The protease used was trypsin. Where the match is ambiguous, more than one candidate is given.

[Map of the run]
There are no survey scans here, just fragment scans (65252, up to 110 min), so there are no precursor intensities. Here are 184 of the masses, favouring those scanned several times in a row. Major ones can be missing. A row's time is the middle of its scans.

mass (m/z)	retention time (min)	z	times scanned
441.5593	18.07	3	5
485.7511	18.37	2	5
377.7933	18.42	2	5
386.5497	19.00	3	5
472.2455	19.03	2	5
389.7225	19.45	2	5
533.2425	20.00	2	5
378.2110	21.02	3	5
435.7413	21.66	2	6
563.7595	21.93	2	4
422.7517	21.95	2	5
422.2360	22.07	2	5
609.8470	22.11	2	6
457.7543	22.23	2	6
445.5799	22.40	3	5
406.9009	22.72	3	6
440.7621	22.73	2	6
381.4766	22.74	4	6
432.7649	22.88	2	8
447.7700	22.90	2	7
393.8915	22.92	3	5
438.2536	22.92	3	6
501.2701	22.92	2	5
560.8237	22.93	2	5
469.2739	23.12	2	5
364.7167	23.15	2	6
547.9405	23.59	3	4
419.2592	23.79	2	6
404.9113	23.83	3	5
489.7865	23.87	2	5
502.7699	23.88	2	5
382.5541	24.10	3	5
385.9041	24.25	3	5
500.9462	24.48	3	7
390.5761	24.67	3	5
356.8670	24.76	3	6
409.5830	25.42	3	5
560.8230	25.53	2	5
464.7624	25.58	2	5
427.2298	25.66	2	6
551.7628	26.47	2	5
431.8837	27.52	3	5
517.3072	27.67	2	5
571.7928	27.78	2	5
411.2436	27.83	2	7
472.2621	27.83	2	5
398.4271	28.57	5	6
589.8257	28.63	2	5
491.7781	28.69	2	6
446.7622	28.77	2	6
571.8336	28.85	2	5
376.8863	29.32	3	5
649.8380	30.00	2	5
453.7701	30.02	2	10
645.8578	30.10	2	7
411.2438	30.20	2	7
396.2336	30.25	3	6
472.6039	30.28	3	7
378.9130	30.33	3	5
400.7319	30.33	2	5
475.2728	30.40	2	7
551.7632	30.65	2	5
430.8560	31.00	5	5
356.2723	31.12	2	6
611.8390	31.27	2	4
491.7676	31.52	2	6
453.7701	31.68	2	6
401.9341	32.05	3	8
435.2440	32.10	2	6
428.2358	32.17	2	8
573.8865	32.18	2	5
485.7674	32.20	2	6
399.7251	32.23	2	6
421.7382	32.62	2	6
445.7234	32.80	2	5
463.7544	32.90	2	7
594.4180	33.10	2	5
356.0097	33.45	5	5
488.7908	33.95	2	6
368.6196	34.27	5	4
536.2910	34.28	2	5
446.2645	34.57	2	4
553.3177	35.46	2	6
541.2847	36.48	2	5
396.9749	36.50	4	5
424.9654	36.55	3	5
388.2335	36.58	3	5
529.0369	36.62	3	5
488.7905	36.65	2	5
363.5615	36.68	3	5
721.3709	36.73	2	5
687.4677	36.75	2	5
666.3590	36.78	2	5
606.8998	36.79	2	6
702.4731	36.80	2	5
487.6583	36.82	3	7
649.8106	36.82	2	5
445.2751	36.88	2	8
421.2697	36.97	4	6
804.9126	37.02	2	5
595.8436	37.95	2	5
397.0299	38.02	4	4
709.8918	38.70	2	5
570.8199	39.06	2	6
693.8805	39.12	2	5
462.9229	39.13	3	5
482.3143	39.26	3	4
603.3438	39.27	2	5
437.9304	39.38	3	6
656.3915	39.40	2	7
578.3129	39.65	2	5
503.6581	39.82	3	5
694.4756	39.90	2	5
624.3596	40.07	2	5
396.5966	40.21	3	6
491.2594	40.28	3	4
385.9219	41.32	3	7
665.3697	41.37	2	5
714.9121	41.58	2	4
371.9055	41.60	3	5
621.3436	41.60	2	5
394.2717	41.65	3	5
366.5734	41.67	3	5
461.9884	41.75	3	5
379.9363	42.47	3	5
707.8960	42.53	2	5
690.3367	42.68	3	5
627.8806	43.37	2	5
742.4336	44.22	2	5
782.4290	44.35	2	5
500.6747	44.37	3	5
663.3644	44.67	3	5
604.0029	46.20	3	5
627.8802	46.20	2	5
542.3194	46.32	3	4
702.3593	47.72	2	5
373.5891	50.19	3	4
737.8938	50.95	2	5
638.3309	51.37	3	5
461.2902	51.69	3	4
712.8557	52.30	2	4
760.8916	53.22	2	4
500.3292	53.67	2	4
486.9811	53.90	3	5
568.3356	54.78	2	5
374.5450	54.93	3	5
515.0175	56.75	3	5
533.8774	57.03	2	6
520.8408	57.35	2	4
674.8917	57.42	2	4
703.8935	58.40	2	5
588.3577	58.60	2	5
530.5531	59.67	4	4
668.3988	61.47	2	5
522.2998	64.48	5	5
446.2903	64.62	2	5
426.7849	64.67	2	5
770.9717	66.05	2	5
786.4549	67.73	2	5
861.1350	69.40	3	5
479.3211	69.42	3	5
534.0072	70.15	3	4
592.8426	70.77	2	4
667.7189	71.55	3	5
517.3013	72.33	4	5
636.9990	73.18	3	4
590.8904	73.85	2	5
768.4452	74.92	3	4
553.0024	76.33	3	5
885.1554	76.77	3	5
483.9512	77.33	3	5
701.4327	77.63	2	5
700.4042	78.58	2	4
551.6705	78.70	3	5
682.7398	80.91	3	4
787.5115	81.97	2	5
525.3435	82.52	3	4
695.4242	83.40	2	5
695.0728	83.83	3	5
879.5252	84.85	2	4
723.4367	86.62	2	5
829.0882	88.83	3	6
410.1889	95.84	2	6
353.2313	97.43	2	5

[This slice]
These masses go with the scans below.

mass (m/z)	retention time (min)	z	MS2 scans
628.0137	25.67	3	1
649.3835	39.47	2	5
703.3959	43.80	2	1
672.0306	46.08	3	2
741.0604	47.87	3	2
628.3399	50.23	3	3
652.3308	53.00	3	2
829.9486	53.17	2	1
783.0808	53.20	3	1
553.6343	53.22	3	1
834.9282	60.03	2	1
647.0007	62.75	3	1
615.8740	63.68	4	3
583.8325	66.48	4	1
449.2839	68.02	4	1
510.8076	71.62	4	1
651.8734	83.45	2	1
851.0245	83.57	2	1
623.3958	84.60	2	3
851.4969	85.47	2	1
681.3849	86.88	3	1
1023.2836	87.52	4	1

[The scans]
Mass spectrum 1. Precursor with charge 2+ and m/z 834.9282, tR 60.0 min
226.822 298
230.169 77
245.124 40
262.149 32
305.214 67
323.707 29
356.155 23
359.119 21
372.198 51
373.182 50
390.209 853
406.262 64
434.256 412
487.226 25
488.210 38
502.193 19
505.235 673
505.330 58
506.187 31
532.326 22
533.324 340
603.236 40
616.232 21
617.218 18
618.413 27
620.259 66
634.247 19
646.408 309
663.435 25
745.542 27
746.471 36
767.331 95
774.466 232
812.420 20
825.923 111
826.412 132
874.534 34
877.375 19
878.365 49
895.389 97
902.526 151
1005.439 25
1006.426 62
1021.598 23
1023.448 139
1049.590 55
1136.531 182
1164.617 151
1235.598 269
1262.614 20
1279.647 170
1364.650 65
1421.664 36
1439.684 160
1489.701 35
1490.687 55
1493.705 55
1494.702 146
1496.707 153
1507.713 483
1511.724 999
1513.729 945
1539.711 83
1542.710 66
Interpretation: [+304.2071]-EVLQQFDDQSR
Chance of being right: 99%
Other contenders: none
Assignments: 245.124 (y2-NH3), 262.149 (y2), 305.214 (tag ion), 359.119 (internal-DDQ), 372.198 (y3-H2O), 373.182 (y3-NH3), 390.209 (y3), 406.262 (a1), 434.256 (b1), 487.226 (y4-H2O), 488.210 (y4-NH3), 505.235 (y4), 505.330 (a2), 506.187 (internal-QFDD), 533.324 (b2), 603.236 (y5-NH3), 618.413 (a3), 620.259 (y5), 646.408 (b3), 746.471 (a4), 767.331 (y6), 774.466 (b4), 825.923 (prec-H2O^2), 826.412 (prec-NH3^2), 874.534 (a5), 877.375 (y7-H2O), 878.365 (y7-NH3), 895.389 (y7), 902.526 (b5), 1005.439 (y8-H2O), 1006.426 (y8-NH3), 1021.598 (a6), 1023.448 (y8), 1049.590 (b6), 1136.531 (y9), 1164.617 (b7), 1235.598 (y10), 1262.614 (b8-NH3), 1279.647 (b8)

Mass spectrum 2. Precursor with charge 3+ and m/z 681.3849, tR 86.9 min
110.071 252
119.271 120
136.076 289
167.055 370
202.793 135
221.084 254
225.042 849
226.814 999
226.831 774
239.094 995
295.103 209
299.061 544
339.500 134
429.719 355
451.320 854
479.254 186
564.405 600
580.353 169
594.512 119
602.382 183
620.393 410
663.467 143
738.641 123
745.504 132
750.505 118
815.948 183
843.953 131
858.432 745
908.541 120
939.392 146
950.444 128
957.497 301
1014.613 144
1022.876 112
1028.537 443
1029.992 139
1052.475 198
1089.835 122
Interpretation: [+304.2071]-GFSFDVAYTSVLK[+304.2071]
Chance of being right: 99%
Other contenders: none
Assignments: 136.076 (imm Y), 451.320 (y1), 564.405 (y2), 663.467 (y3), 750.505 (y4), 858.432 (b5), 957.497 (b6), 1014.613 (y6), 1028.537 (b7)

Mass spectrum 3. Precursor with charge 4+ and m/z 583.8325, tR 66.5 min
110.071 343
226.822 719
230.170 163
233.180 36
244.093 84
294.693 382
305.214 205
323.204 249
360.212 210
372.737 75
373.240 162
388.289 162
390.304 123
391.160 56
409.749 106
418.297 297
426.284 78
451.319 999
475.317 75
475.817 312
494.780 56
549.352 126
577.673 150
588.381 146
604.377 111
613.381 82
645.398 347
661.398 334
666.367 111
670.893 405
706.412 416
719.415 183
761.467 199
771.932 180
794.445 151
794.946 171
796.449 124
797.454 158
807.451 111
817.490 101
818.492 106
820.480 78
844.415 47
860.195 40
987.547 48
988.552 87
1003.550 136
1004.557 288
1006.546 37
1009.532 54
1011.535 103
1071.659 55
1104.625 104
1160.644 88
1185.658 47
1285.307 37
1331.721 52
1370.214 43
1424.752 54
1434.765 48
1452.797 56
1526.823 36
Interpretation: [+304.2071]-NK[+304.2071]VFQDAMAHMK[+304.2071]
Chance of being right: 75%
Other contenders: [+304.2071]-NK[+304.2071]VFQDAMAMHK[+304.2071] (20%)
These differ by one swap of neighbours.
Assignments (best match): 110.071 (imm H), 305.214 (tag ion), 360.212 (y3^2), 391.160 (internal-FQD), 426.284 (b2^2), 451.319 (y1), 475.817 (b3^2), 549.352 (b4^2), 604.377 (b5-H2O^2), 613.381 (b5^2), 670.893 (b6^2), 706.412 (b7^2), 719.415 (y3), 771.932 (b8^2), 807.451 (b9^2)
Likely interfering peptide: [+304.2071]-IWGVGADVGHK[+304.2071] [z=3] - 588.381 (y2), 645.398 (y3), 661.398 (b3), 817.490 (b5), 987.547 (y7), 1003.550 (b7)

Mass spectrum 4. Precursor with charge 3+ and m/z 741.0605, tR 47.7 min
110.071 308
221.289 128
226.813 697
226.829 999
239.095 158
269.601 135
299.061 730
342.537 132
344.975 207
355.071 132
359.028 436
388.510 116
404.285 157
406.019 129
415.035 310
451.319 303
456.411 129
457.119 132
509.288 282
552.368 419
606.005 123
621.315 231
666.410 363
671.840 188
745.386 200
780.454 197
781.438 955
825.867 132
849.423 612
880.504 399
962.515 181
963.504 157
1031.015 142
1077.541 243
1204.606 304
Interpretation: [+304.2071]-NSDLDINQHVN[+0.9840]NTK[+304.2071]
Chance of being right: 95%
Other contenders: [+304.2071]-NSDLDINQHVNN[+0.9840]TK[+304.2071] (5%)
The site of the modification is ambiguous.
Assignments (best match): 110.071 (imm H), 451.319 (y1), 509.288 (y6^2), 552.368 (y2), 621.315 (b3), 666.410 (y3), 781.438 (y4), 849.423 (b5), 880.504 (y5), 962.515 (b6), 1204.606 (b8)

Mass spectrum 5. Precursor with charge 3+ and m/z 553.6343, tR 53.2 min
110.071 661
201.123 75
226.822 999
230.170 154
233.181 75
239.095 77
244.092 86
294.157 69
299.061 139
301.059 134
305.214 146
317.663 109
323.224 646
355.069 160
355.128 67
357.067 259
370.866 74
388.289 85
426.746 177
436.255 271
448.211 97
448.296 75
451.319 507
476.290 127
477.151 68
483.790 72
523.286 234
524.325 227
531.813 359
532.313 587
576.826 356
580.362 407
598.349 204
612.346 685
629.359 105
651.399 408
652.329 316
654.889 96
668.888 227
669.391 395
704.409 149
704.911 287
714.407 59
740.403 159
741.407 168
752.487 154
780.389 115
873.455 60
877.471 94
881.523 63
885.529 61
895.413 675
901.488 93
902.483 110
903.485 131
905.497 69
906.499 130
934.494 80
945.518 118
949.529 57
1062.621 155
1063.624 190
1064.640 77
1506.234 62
Interpretation: [+304.2071]-MSEQDLAEK[+304.2071]
Chance of being right: 99%
Other contenders: none
Assignments: 305.214 (tag ion), 436.255 (b1), 451.319 (y1), 523.286 (b2), 580.362 (y2), 651.399 (y3), 652.329 (b3), 780.389 (b4), 895.413 (b5)

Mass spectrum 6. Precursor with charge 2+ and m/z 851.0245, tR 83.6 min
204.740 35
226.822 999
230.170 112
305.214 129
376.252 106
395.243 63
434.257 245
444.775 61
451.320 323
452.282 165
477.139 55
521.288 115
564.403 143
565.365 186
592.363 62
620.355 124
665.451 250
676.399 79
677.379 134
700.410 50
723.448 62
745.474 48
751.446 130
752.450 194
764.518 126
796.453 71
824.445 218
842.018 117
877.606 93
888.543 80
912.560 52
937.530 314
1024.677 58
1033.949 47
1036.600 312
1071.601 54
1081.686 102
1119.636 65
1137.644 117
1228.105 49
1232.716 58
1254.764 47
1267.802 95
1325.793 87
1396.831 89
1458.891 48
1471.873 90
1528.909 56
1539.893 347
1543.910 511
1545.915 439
Interpretation: [+304.2071]-ESVGFLVTIK[+304.2071]
Chance of being right: 99%
Other contenders: none
Assignments: 305.214 (tag ion), 434.257 (b1), 451.320 (y1), 521.288 (b2), 564.403 (y2), 592.363 (a3), 620.355 (b3), 665.451 (y3), 677.379 (b4), 764.518 (y4), 796.453 (a5), 824.445 (b5), 842.018 (prec-H2O^2), 877.606 (y5), 937.530 (b6), 1024.677 (y6), 1036.600 (b7), 1081.686 (y7), 1119.636 (b8-H2O), 1137.644 (b8), 1232.716 (b9-H2O), 1267.802 (y9)

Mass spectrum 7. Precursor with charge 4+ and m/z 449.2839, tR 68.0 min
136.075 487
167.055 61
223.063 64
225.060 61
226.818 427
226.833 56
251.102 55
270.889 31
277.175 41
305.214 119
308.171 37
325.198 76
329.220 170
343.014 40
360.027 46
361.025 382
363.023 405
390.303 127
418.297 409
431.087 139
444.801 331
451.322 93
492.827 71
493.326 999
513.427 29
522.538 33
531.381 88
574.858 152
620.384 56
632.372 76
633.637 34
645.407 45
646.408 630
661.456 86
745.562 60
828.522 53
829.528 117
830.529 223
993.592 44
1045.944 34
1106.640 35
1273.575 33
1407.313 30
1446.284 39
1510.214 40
Interpretation: [+304.2071]-ILDYPARPLK[+304.2071]
Chance of being right: 99%
Other contenders: none
Assignments: 136.075 (imm Y), 305.214 (tag ion), 325.198 (internal-PAR), 329.220 (y6^3), 390.303 (a1), 418.297 (b1), 444.801 (y5^2), 451.322 (y1), 493.326 (y6^2), 531.381 (b2), 574.858 (y7^2), 632.372 (y8^2), 646.408 (b3), 661.456 (y3)

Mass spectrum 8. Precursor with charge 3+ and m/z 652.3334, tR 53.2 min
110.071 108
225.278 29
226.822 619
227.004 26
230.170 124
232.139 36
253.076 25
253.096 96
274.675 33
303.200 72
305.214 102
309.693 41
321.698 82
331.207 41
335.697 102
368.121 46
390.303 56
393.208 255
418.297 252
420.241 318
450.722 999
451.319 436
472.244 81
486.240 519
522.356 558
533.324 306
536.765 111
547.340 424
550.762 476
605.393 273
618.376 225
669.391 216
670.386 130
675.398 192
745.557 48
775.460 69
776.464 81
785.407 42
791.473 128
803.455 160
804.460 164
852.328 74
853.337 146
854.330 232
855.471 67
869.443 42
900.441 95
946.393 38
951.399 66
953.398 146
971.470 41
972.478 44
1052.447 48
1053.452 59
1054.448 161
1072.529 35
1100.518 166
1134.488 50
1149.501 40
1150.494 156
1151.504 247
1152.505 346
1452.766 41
Interpretation: [+304.2071]-DLHDDAEWM[+15.9949]AK[+304.2071]
Chance of being right: 99%
Other contenders: none
Assignments: 110.071 (imm H), 305.214 (tag ion), 335.697 (b3^2), 368.121 (internal-HDD), 393.208 (b4^2), 420.241 (b1), 450.722 (b5^2), 451.319 (y1), 486.240 (b6^2), 522.356 (y2), 533.324 (b2), 550.762 (b7^2), 605.393 (y3-CH4SO), 669.391 (y3), 670.386 (b3), 785.407 (b4), 791.473 (y4-CH4SO), 855.471 (y4), 900.441 (b5), 971.470 (b6), 972.478 (b6 13C), 1100.518 (b7)

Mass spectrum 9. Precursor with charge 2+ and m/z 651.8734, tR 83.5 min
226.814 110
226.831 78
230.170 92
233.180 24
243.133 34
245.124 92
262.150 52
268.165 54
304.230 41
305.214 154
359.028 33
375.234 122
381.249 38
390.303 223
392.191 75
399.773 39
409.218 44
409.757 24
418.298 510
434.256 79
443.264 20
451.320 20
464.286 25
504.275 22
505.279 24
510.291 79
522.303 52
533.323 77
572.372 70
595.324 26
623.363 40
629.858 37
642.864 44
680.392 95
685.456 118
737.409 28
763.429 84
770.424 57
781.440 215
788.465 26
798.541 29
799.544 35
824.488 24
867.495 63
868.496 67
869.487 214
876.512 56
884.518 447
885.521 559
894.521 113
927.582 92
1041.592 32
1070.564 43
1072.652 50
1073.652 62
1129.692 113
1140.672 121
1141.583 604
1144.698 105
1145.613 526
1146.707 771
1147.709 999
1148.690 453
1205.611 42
Interpretation: [+304.2071]-EVFTLFSR
Chance of being right: 99%
Other contenders: none
Assignments: 245.124 (y2-NH3), 262.150 (y2), 305.214 (tag ion), 392.191 (y3-NH3), 409.218 (y3), 434.256 (b1), 505.279 (y4-NH3), 522.303 (y4), 533.323 (b2), 642.864 (prec-H2O^2), 680.392 (b3), 763.429 (b4-H2O), 770.424 (y6), 781.440 (b4), 869.487 (y7), 876.512 (b5-H2O), 894.521 (b5), 1041.592 (b6)
Likely interfering peptide: [+304.2071]-LPGILELSR [z=2] - 375.234 (y3), 504.275 (y4), 572.372 (b3), 685.456 (b4), 798.541 (b5), 884.518 (y8), 927.582 (b6)

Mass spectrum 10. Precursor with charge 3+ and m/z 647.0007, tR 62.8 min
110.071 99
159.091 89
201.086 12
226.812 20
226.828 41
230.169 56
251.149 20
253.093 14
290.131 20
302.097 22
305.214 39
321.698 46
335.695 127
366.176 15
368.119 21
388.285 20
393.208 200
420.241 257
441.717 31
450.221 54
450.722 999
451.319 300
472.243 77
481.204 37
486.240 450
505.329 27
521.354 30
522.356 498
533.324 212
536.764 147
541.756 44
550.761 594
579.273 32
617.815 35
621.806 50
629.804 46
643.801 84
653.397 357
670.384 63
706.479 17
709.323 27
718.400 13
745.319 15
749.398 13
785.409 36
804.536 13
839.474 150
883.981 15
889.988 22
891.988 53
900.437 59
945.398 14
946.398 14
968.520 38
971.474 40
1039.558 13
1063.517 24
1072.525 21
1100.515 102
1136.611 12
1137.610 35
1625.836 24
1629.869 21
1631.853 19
Against scan 8, this peptide measures about 16.00 Da lighter. Shared peaks include that scan's b5, b5^2, b6, b6^2, b7, b7^2, y1 and y2. Moved by the same mass: that scan's y3 to 653.397, y4 to 839.474.
Interpretation: [+304.2071]-DLHDDAEWMAK[+304.2071]
Chance of being right: 99%
Other contenders: none
Assignments: 110.071 (imm H), 159.091 (imm W), 201.086 (internal-AE), 251.149 (internal-LH), 253.093 (internal-HD), 302.097 (internal-DDA), 305.214 (tag ion), 335.695 (b3^2), 366.176 (internal-LHD), 368.119 (internal-HDD), 393.208 (b4^2), 420.241 (b1), 441.717 (b5-H2O^2), 450.722 (b5^2), 451.319 (y1), 481.204 (internal-LHDD), 486.240 (b6^2), 505.329 (a2), 522.356 (y2), 533.324 (b2), 541.756 (b7-H2O^2), 550.761 (b7^2), 643.801 (b8^2), 653.397 (y3), 670.384 (b3), 709.323 (b9^2), 785.409 (b4), 839.474 (y4), 900.437 (b5), 968.520 (y5), 971.474 (b6), 1039.558 (y6), 1072.525 (a7), 1100.515 (b7)

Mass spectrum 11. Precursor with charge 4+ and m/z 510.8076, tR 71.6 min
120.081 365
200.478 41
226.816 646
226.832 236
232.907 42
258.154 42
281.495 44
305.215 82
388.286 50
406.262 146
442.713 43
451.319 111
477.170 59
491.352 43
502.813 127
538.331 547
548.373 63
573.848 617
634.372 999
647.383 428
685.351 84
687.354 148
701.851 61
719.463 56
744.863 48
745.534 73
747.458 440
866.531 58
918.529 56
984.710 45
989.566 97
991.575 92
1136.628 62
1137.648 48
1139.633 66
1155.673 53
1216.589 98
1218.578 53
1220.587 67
Interpretation: [+304.2071]-TIDIFAATRPQAK[+304.2071]
Chance of being right: 99%
Other contenders: none
Assignments: 120.081 (imm F), 258.154 (internal-TR), 305.215 (tag ion), 406.262 (b1), 451.319 (y1), 491.352 (a2), 502.813 (y6^2), 538.331 (y7^2), 573.848 (y8^2), 634.372 (b3), 647.383 (b9^2), 719.463 (a4), 747.458 (b4), 1137.648 (b8)

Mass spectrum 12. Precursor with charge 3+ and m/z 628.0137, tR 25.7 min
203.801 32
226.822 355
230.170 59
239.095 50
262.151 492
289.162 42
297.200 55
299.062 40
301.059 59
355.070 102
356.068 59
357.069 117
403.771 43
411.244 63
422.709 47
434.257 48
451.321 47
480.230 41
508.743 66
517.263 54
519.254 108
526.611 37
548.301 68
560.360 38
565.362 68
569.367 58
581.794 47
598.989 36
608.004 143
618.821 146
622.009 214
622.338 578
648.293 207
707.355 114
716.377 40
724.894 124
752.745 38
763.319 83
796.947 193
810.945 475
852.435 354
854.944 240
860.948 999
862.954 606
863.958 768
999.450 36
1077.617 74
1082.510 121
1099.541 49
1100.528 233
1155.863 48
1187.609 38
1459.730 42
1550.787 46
Interpretation: [+304.2071]-EK[+304.2071]PRDEQESR
Chance of being right: 99%
Other contenders: none
Assignments: 262.151 (y2), 434.257 (b1), 508.743 (y8^2), 519.254 (y4), 560.360 (b4^2), 622.009 (prec-H2O^3), 622.338 (prec-NH3^3), 648.293 (y5), 716.377 (y9-NH3^2), 724.894 (y9^2), 763.319 (y6), 810.945 (b8^2), 999.450 (y8-NH3)

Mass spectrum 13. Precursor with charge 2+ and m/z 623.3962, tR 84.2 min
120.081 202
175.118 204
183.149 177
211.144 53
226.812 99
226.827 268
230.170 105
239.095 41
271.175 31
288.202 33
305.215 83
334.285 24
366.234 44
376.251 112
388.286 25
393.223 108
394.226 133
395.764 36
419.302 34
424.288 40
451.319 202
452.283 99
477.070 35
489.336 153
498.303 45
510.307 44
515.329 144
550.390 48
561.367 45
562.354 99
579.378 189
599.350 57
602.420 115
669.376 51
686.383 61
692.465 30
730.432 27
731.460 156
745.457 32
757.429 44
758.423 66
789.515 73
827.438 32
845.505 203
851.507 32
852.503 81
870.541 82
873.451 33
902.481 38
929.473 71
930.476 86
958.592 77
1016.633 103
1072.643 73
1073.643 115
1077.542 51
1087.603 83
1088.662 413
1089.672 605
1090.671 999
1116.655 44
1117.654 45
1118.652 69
Interpretation: [+304.2071]-AIIENLLR
Chance of being right: 50%
Other contenders: [+304.2071]-AILENILR (50%)
Mass alone cannot separate the I and L versions.
Assignments (best match): 175.118 (y1), 271.175 (y2-NH3), 288.202 (y2), 305.215 (tag ion), 376.251 (b1), 489.336 (b2), 498.303 (y4-NH3), 515.329 (y4), 602.420 (b3), 731.460 (b4), 845.505 (b5), 870.541 (y7), 958.592 (b6)

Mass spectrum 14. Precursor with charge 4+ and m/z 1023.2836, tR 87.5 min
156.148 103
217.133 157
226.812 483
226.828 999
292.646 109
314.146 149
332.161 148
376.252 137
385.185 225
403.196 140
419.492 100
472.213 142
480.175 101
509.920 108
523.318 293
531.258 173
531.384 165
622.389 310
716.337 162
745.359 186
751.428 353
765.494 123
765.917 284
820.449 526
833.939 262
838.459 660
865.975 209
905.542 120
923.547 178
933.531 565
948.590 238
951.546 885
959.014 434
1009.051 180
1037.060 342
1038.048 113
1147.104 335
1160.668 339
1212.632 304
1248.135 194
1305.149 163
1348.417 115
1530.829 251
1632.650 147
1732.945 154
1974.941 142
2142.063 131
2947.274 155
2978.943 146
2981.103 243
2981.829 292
Interpretation: [+304.2071]-AFVESIPFSAQNAMGYGVWTVGQANPDK[+304.2071]NNLR
Chance of being right: 99%
Other contenders: none
Assignments: 314.146 (internal-AQN), 332.161 (internal-PFS), 376.252 (b1), 385.185 (internal-AQNA), 403.196 (internal-PFSA), 523.318 (b2), 531.258 (internal-PFSAQ), 622.389 (b3), 751.428 (b4), 765.917 (y11^2), 820.449 (b5-H2O), 838.459 (b5), 865.975 (y13^2), 923.547 (a6), 933.531 (b6-H2O), 948.590 (y5), 951.546 (b6), 959.014 (y14^2), 1037.060 (y16^2), 1147.104 (y18^2), 1160.668 (y7), 1212.632 (y19^2), 1248.135 (y20^2), 1530.829 (y11)

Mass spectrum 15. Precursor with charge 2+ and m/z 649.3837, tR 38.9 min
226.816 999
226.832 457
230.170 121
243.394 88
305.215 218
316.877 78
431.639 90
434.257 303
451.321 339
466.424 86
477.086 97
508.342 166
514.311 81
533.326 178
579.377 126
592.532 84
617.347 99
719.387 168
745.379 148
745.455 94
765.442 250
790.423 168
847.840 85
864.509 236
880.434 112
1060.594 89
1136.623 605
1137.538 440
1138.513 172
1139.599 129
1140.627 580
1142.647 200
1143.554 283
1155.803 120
Interpretation: [+304.2071]-EVGEAGK[+304.2071]
Chance of being right: 99%
Other contenders: none
Assignments: 305.215 (tag ion), 434.257 (b1), 451.321 (y1), 508.342 (y2), 533.326 (b2), 579.377 (y3), 719.387 (b4), 765.442 (y5), 790.423 (b5), 864.509 (y6)

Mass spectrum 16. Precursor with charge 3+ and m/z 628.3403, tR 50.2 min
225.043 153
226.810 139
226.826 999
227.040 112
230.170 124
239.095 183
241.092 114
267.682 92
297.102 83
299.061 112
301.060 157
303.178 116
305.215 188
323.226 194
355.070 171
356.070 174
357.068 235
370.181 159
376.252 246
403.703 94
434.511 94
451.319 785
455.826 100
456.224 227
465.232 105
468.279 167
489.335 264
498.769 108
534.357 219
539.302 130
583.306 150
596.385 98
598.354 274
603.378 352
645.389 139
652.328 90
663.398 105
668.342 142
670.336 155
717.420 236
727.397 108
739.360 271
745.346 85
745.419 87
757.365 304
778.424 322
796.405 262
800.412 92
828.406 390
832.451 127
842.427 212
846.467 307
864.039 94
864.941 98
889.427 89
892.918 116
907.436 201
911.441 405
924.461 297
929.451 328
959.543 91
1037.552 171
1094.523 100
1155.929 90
Interpretation: [+304.2071]-ALNNELQQEVHQR
Chance of being right: 99%
Other contenders: none
Assignments: 303.178 (y2), 305.215 (tag ion), 376.252 (b1), 489.335 (b2), 539.302 (y4), 603.378 (b3), 668.342 (y5), 717.420 (b4), 796.405 (y6), 846.467 (b5), 907.436 (y7-NH3), 924.461 (y7), 959.543 (b6), 1037.552 (y8)
Likely interfering peptide: [+304.2071]-YDSSATLDEM[+15.9949]K[+304.2071] [z=3] - 451.319 (y1), 583.306 (b2), 598.354 (y2), 670.336 (b3), 727.397 (y3), 757.365 (b4), 828.406 (b5), 842.427 (y4), 929.451 (b6)

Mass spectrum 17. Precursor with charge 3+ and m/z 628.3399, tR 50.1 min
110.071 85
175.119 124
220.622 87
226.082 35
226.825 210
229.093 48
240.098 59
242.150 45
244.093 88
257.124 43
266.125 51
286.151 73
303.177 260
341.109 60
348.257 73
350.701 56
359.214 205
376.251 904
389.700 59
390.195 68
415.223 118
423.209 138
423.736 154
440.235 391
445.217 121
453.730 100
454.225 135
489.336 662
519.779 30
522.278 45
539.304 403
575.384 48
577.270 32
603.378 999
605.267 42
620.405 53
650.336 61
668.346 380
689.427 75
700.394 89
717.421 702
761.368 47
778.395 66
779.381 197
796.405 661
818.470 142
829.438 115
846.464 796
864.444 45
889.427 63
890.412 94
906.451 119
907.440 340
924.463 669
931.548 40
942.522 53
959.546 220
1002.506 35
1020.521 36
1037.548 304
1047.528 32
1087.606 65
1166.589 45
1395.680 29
Same precursor as scan 16 and at about the same time. Recurring here: scan 16's b5, b6, y2, y4, y5, y6, y7 and y8.
Interpretation: [+304.2071]-ALNNELQQEVHQR
Chance of being right: 99%
Other contenders: none
Assignments: 110.071 (imm H), 175.119 (y1), 220.622 (y3^2), 226.082 (internal-NE-H2O), 229.093 (internal-NN), 242.150 (internal-LQ), 244.093 (internal-NE), 257.124 (internal-QQ), 266.125 (internal-HQ), 286.151 (y2-NH3), 303.177 (y2), 348.257 (a1), 376.251 (b1), 389.700 (y6-H2O^2), 390.195 (y6-NH3^2), 423.209 (y3-NH3), 440.235 (y3), 453.730 (y7-H2O^2), 454.225 (y7-NH3^2), 489.336 (b2), 522.278 (y4-NH3), 539.304 (y4), 575.384 (a3), 603.378 (b3), 650.336 (y5-H2O), 668.346 (y5), 689.427 (a4), 700.394 (b4-NH3), 717.421 (b4), 778.395 (y6-H2O), 779.381 (y6-NH3), 796.405 (y6), 818.470 (a5), 829.438 (b5-NH3), 846.464 (b5), 906.451 (y7-H2O), 907.440 (y7-NH3), 924.463 (y7), 931.548 (a6), 942.522 (b6-NH3), 959.546 (b6), 1020.521 (y8-NH3), 1037.548 (y8), 1087.606 (b7), 1166.589 (y9)

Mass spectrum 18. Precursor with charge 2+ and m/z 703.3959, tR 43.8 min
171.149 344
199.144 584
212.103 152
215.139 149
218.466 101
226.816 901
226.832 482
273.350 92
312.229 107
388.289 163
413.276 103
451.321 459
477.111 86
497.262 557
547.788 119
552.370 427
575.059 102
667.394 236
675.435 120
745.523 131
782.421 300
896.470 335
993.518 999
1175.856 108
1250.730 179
Interpretation: VVLTPNDDTK[+304.2071]
Chance of being right: 99%
Other contenders: none
Assignments: 171.149 (a2), 199.144 (b2), 212.103 (internal-PN), 215.139 (internal-LT), 312.229 (b3), 413.276 (b4), 451.321 (y1), 497.262 (y6^2), 547.788 (y7^2), 552.370 (y2), 667.394 (y3), 782.421 (y4), 896.470 (y5), 993.518 (y6)

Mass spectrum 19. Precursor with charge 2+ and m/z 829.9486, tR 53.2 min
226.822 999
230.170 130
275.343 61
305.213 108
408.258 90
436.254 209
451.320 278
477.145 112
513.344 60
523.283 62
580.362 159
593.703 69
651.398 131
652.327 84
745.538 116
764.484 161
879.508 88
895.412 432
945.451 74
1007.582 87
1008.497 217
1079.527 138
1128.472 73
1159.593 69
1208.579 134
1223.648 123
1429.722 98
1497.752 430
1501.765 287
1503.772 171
Same neutral mass as scan 5, at another charge and at about the same time. Shared peaks include scan 5's b1, b2, b3, b5, y1, y2 and y3.
Interpretation: [+304.2071]-MSEQDLAEK[+304.2071]
Chance of being right: 99%
Other contenders: none
Assignments: 305.213 (tag ion), 408.258 (a1), 436.254 (b1), 451.320 (y1), 523.283 (b2), 580.362 (y2), 651.398 (y3), 652.327 (b3), 764.484 (y4), 879.508 (y5), 895.412 (b5), 1008.497 (b6), 1079.527 (b7), 1208.579 (b8), 1223.648 (y8)

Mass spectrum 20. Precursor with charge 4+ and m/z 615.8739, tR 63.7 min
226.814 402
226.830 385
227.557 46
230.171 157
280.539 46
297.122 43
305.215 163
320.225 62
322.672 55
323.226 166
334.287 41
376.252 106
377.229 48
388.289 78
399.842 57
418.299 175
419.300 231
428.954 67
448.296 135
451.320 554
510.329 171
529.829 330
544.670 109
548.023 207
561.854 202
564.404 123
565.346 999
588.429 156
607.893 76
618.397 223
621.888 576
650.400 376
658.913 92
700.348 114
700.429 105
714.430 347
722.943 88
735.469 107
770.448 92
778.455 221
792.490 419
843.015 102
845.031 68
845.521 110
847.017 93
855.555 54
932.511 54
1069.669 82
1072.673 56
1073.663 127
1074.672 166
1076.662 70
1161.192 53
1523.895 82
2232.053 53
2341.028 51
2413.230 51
Interpretation: [+304.2071]-K[+304.2071]ASYAIGQQIGGNLK[+304.2071]
Chance of being right: 99%
Other contenders: none
Assignments: 305.215 (tag ion), 448.296 (b3^2), 451.320 (y1), 529.829 (b4^2), 564.404 (y2), 565.346 (b5^2), 621.888 (b6^2), 650.400 (b7^2), 714.430 (b8^2), 735.469 (y4), 778.455 (b9^2), 792.490 (y5)

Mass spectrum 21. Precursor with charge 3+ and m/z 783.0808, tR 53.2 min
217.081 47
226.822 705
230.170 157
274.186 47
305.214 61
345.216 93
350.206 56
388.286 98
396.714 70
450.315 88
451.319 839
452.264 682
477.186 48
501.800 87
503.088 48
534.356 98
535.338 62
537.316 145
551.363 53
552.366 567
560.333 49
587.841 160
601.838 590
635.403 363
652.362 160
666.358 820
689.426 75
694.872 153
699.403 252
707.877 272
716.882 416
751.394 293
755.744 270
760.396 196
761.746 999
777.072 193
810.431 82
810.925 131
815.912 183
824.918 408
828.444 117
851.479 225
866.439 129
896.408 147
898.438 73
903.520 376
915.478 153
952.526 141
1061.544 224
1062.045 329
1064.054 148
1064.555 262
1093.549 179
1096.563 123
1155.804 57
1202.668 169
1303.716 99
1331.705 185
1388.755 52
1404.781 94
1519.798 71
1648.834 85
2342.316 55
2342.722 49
Interpretation: [+304.2071]-IRDVDVAEETSEM[+15.9949]TK[+304.2071]
Chance of being right: 99%
Other contenders: none
Assignments: 217.081 (internal-SE), 305.214 (tag ion), 345.216 (b3^2), 350.206 (y3^2), 451.319 (y1), 452.264 (b5^2), 501.800 (b6^2), 534.356 (y2-H2O), 535.338 (y2-NH3), 537.316 (b7^2), 552.366 (y2), 601.838 (b8^2), 635.403 (y3-CH4SO), 666.358 (b9^2), 689.426 (b3), 699.403 (y3), 707.877 (b10-H2O^2), 716.882 (b10^2), 751.394 (b11-H2O^2), 760.396 (b11^2), 761.746 (prec-CH4SO^3), 777.072 (prec-H2O^3), 810.431 (y4-H2O), 815.912 (b12-H2O^2), 824.918 (b12^2), 828.444 (y4), 851.479 (y5-CH4SO), 898.438 (b13^2), 903.520 (b5), 915.478 (y5), 952.526 (y6-CH4SO), 1202.668 (b8), 1303.716 (a9), 1331.705 (b9), 1519.798 (b11), 1648.834 (b12)

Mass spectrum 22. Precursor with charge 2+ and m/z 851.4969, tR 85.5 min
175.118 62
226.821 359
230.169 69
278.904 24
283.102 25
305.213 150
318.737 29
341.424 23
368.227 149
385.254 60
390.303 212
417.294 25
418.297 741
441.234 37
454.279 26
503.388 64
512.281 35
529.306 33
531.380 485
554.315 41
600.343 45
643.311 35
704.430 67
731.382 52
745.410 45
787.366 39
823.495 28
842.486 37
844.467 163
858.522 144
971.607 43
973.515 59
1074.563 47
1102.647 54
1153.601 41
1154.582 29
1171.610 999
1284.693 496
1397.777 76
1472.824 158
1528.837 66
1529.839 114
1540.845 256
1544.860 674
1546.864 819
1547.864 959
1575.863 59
Interpretation: [+304.2071]-LLPTEIMAGSPIR
Chance of being right: 99%
Other contenders: none
Assignments: 175.118 (y1), 305.213 (tag ion), 368.227 (y3-NH3), 385.254 (y3), 390.303 (a1), 418.297 (b1), 441.234 (internal-LPTE), 454.279 (y4-H2O), 503.388 (a2), 512.281 (y5-NH3), 529.306 (y5), 531.380 (b2), 600.343 (y6), 643.311 (internal-PTEIMA), 731.382 (y7), 842.486 (prec-H2O^2), 844.467 (y8), 858.522 (b5), 971.607 (b6), 973.515 (y9), 1074.563 (y10), 1102.647 (b7), 1153.601 (y11-H2O), 1154.582 (y11-NH3), 1171.610 (y11), 1284.693 (y12)

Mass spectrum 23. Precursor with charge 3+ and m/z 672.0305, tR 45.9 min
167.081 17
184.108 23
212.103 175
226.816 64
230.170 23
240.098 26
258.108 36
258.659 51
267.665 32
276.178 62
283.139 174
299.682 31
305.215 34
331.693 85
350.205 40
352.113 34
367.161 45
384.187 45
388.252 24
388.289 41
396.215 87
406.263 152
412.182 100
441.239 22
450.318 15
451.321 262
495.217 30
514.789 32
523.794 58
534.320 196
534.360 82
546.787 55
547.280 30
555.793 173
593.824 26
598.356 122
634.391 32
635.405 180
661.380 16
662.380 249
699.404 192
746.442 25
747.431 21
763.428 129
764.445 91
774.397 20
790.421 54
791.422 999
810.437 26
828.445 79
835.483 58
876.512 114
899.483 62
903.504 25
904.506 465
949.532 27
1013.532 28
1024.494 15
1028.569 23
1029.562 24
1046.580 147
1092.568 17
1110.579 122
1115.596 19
Interpretation: [+304.2071]-TQQEIPNAETM[+15.9949]K[+304.2071]
Chance of being right: 99%
Other contenders: none
Assignments: 184.108 (internal-PN-CO), 212.103 (internal-PN), 240.098 (internal-QE-H2O), 258.108 (internal-QE), 283.139 (internal-PNA), 299.682 (y2^2), 305.215 (tag ion), 350.205 (y3^2), 406.263 (b1), 412.182 (internal-PNAE), 441.239 (y5-H2O^2), 451.321 (y1), 523.794 (y7-CH4SO^2), 534.320 (b2), 534.360 (y2-CH4SO), 546.787 (y7-H2O^2), 547.280 (y7-NH3^2), 555.793 (y7^2), 598.356 (y2), 635.405 (y3-CH4SO), 662.380 (b3), 699.404 (y3), 763.428 (a4), 764.445 (y4-CH4SO), 774.397 (b4-NH3), 791.422 (b4), 810.437 (y4-H2O), 828.445 (y4), 835.483 (y5-CH4SO), 876.512 (a5), 899.483 (y5), 904.506 (b5), 949.532 (y6-CH4SO), 1013.532 (y6), 1046.580 (y7-CH4SO), 1092.568 (y7-H2O), 1110.579 (y7), 1115.596 (b7)

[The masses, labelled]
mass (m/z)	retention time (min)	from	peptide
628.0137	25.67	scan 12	[+304.2071]-EK[+304.2071]PRDEQESR
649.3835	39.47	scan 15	[+304.2071]-EVGEAGK[+304.2071]
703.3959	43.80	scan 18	VVLTPNDDTK[+304.2071]
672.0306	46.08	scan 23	[+304.2071]-TQQEIPNAETM[+15.9949]K[+304.2071]
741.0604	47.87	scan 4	[+304.2071]-NSDLDINQHVN[+0.9840]NTK[+304.2071] (site uncertain)
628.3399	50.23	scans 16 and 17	[+304.2071]-ALNNELQQEVHQR
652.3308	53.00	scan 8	[+304.2071]-DLHDDAEWM[+15.9949]AK[+304.2071]
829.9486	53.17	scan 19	[+304.2071]-MSEQDLAEK[+304.2071]
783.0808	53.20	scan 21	[+304.2071]-IRDVDVAEETSEM[+15.9949]TK[+304.2071]
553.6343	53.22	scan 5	[+304.2071]-MSEQDLAEK[+304.2071]
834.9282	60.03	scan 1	[+304.2071]-EVLQQFDDQSR
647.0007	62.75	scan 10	[+304.2071]-DLHDDAEWMAK[+304.2071]
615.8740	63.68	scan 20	[+304.2071]-K[+304.2071]ASYAIGQQIGGNLK[+304.2071]
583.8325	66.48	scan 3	[+304.2071]-NK[+304.2071]VFQDAMAHMK[+304.2071] (uncertain)
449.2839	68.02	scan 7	[+304.2071]-ILDYPARPLK[+304.2071]
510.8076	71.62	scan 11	[+304.2071]-TIDIFAATRPQAK[+304.2071]
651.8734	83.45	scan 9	[+304.2071]-EVFTLFSR
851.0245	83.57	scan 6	[+304.2071]-ESVGFLVTIK[+304.2071]
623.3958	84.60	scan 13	[+304.2071]-AIIENLLR (I or L uncertain)
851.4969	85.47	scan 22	[+304.2071]-LLPTEIMAGSPIR
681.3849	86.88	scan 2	[+304.2071]-GFSFDVAYTSVLK[+304.2071]
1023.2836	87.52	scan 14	[+304.2071]-AFVESIPFSAQNAMGYGVWTVGQANPDK[+304.2071]NNLR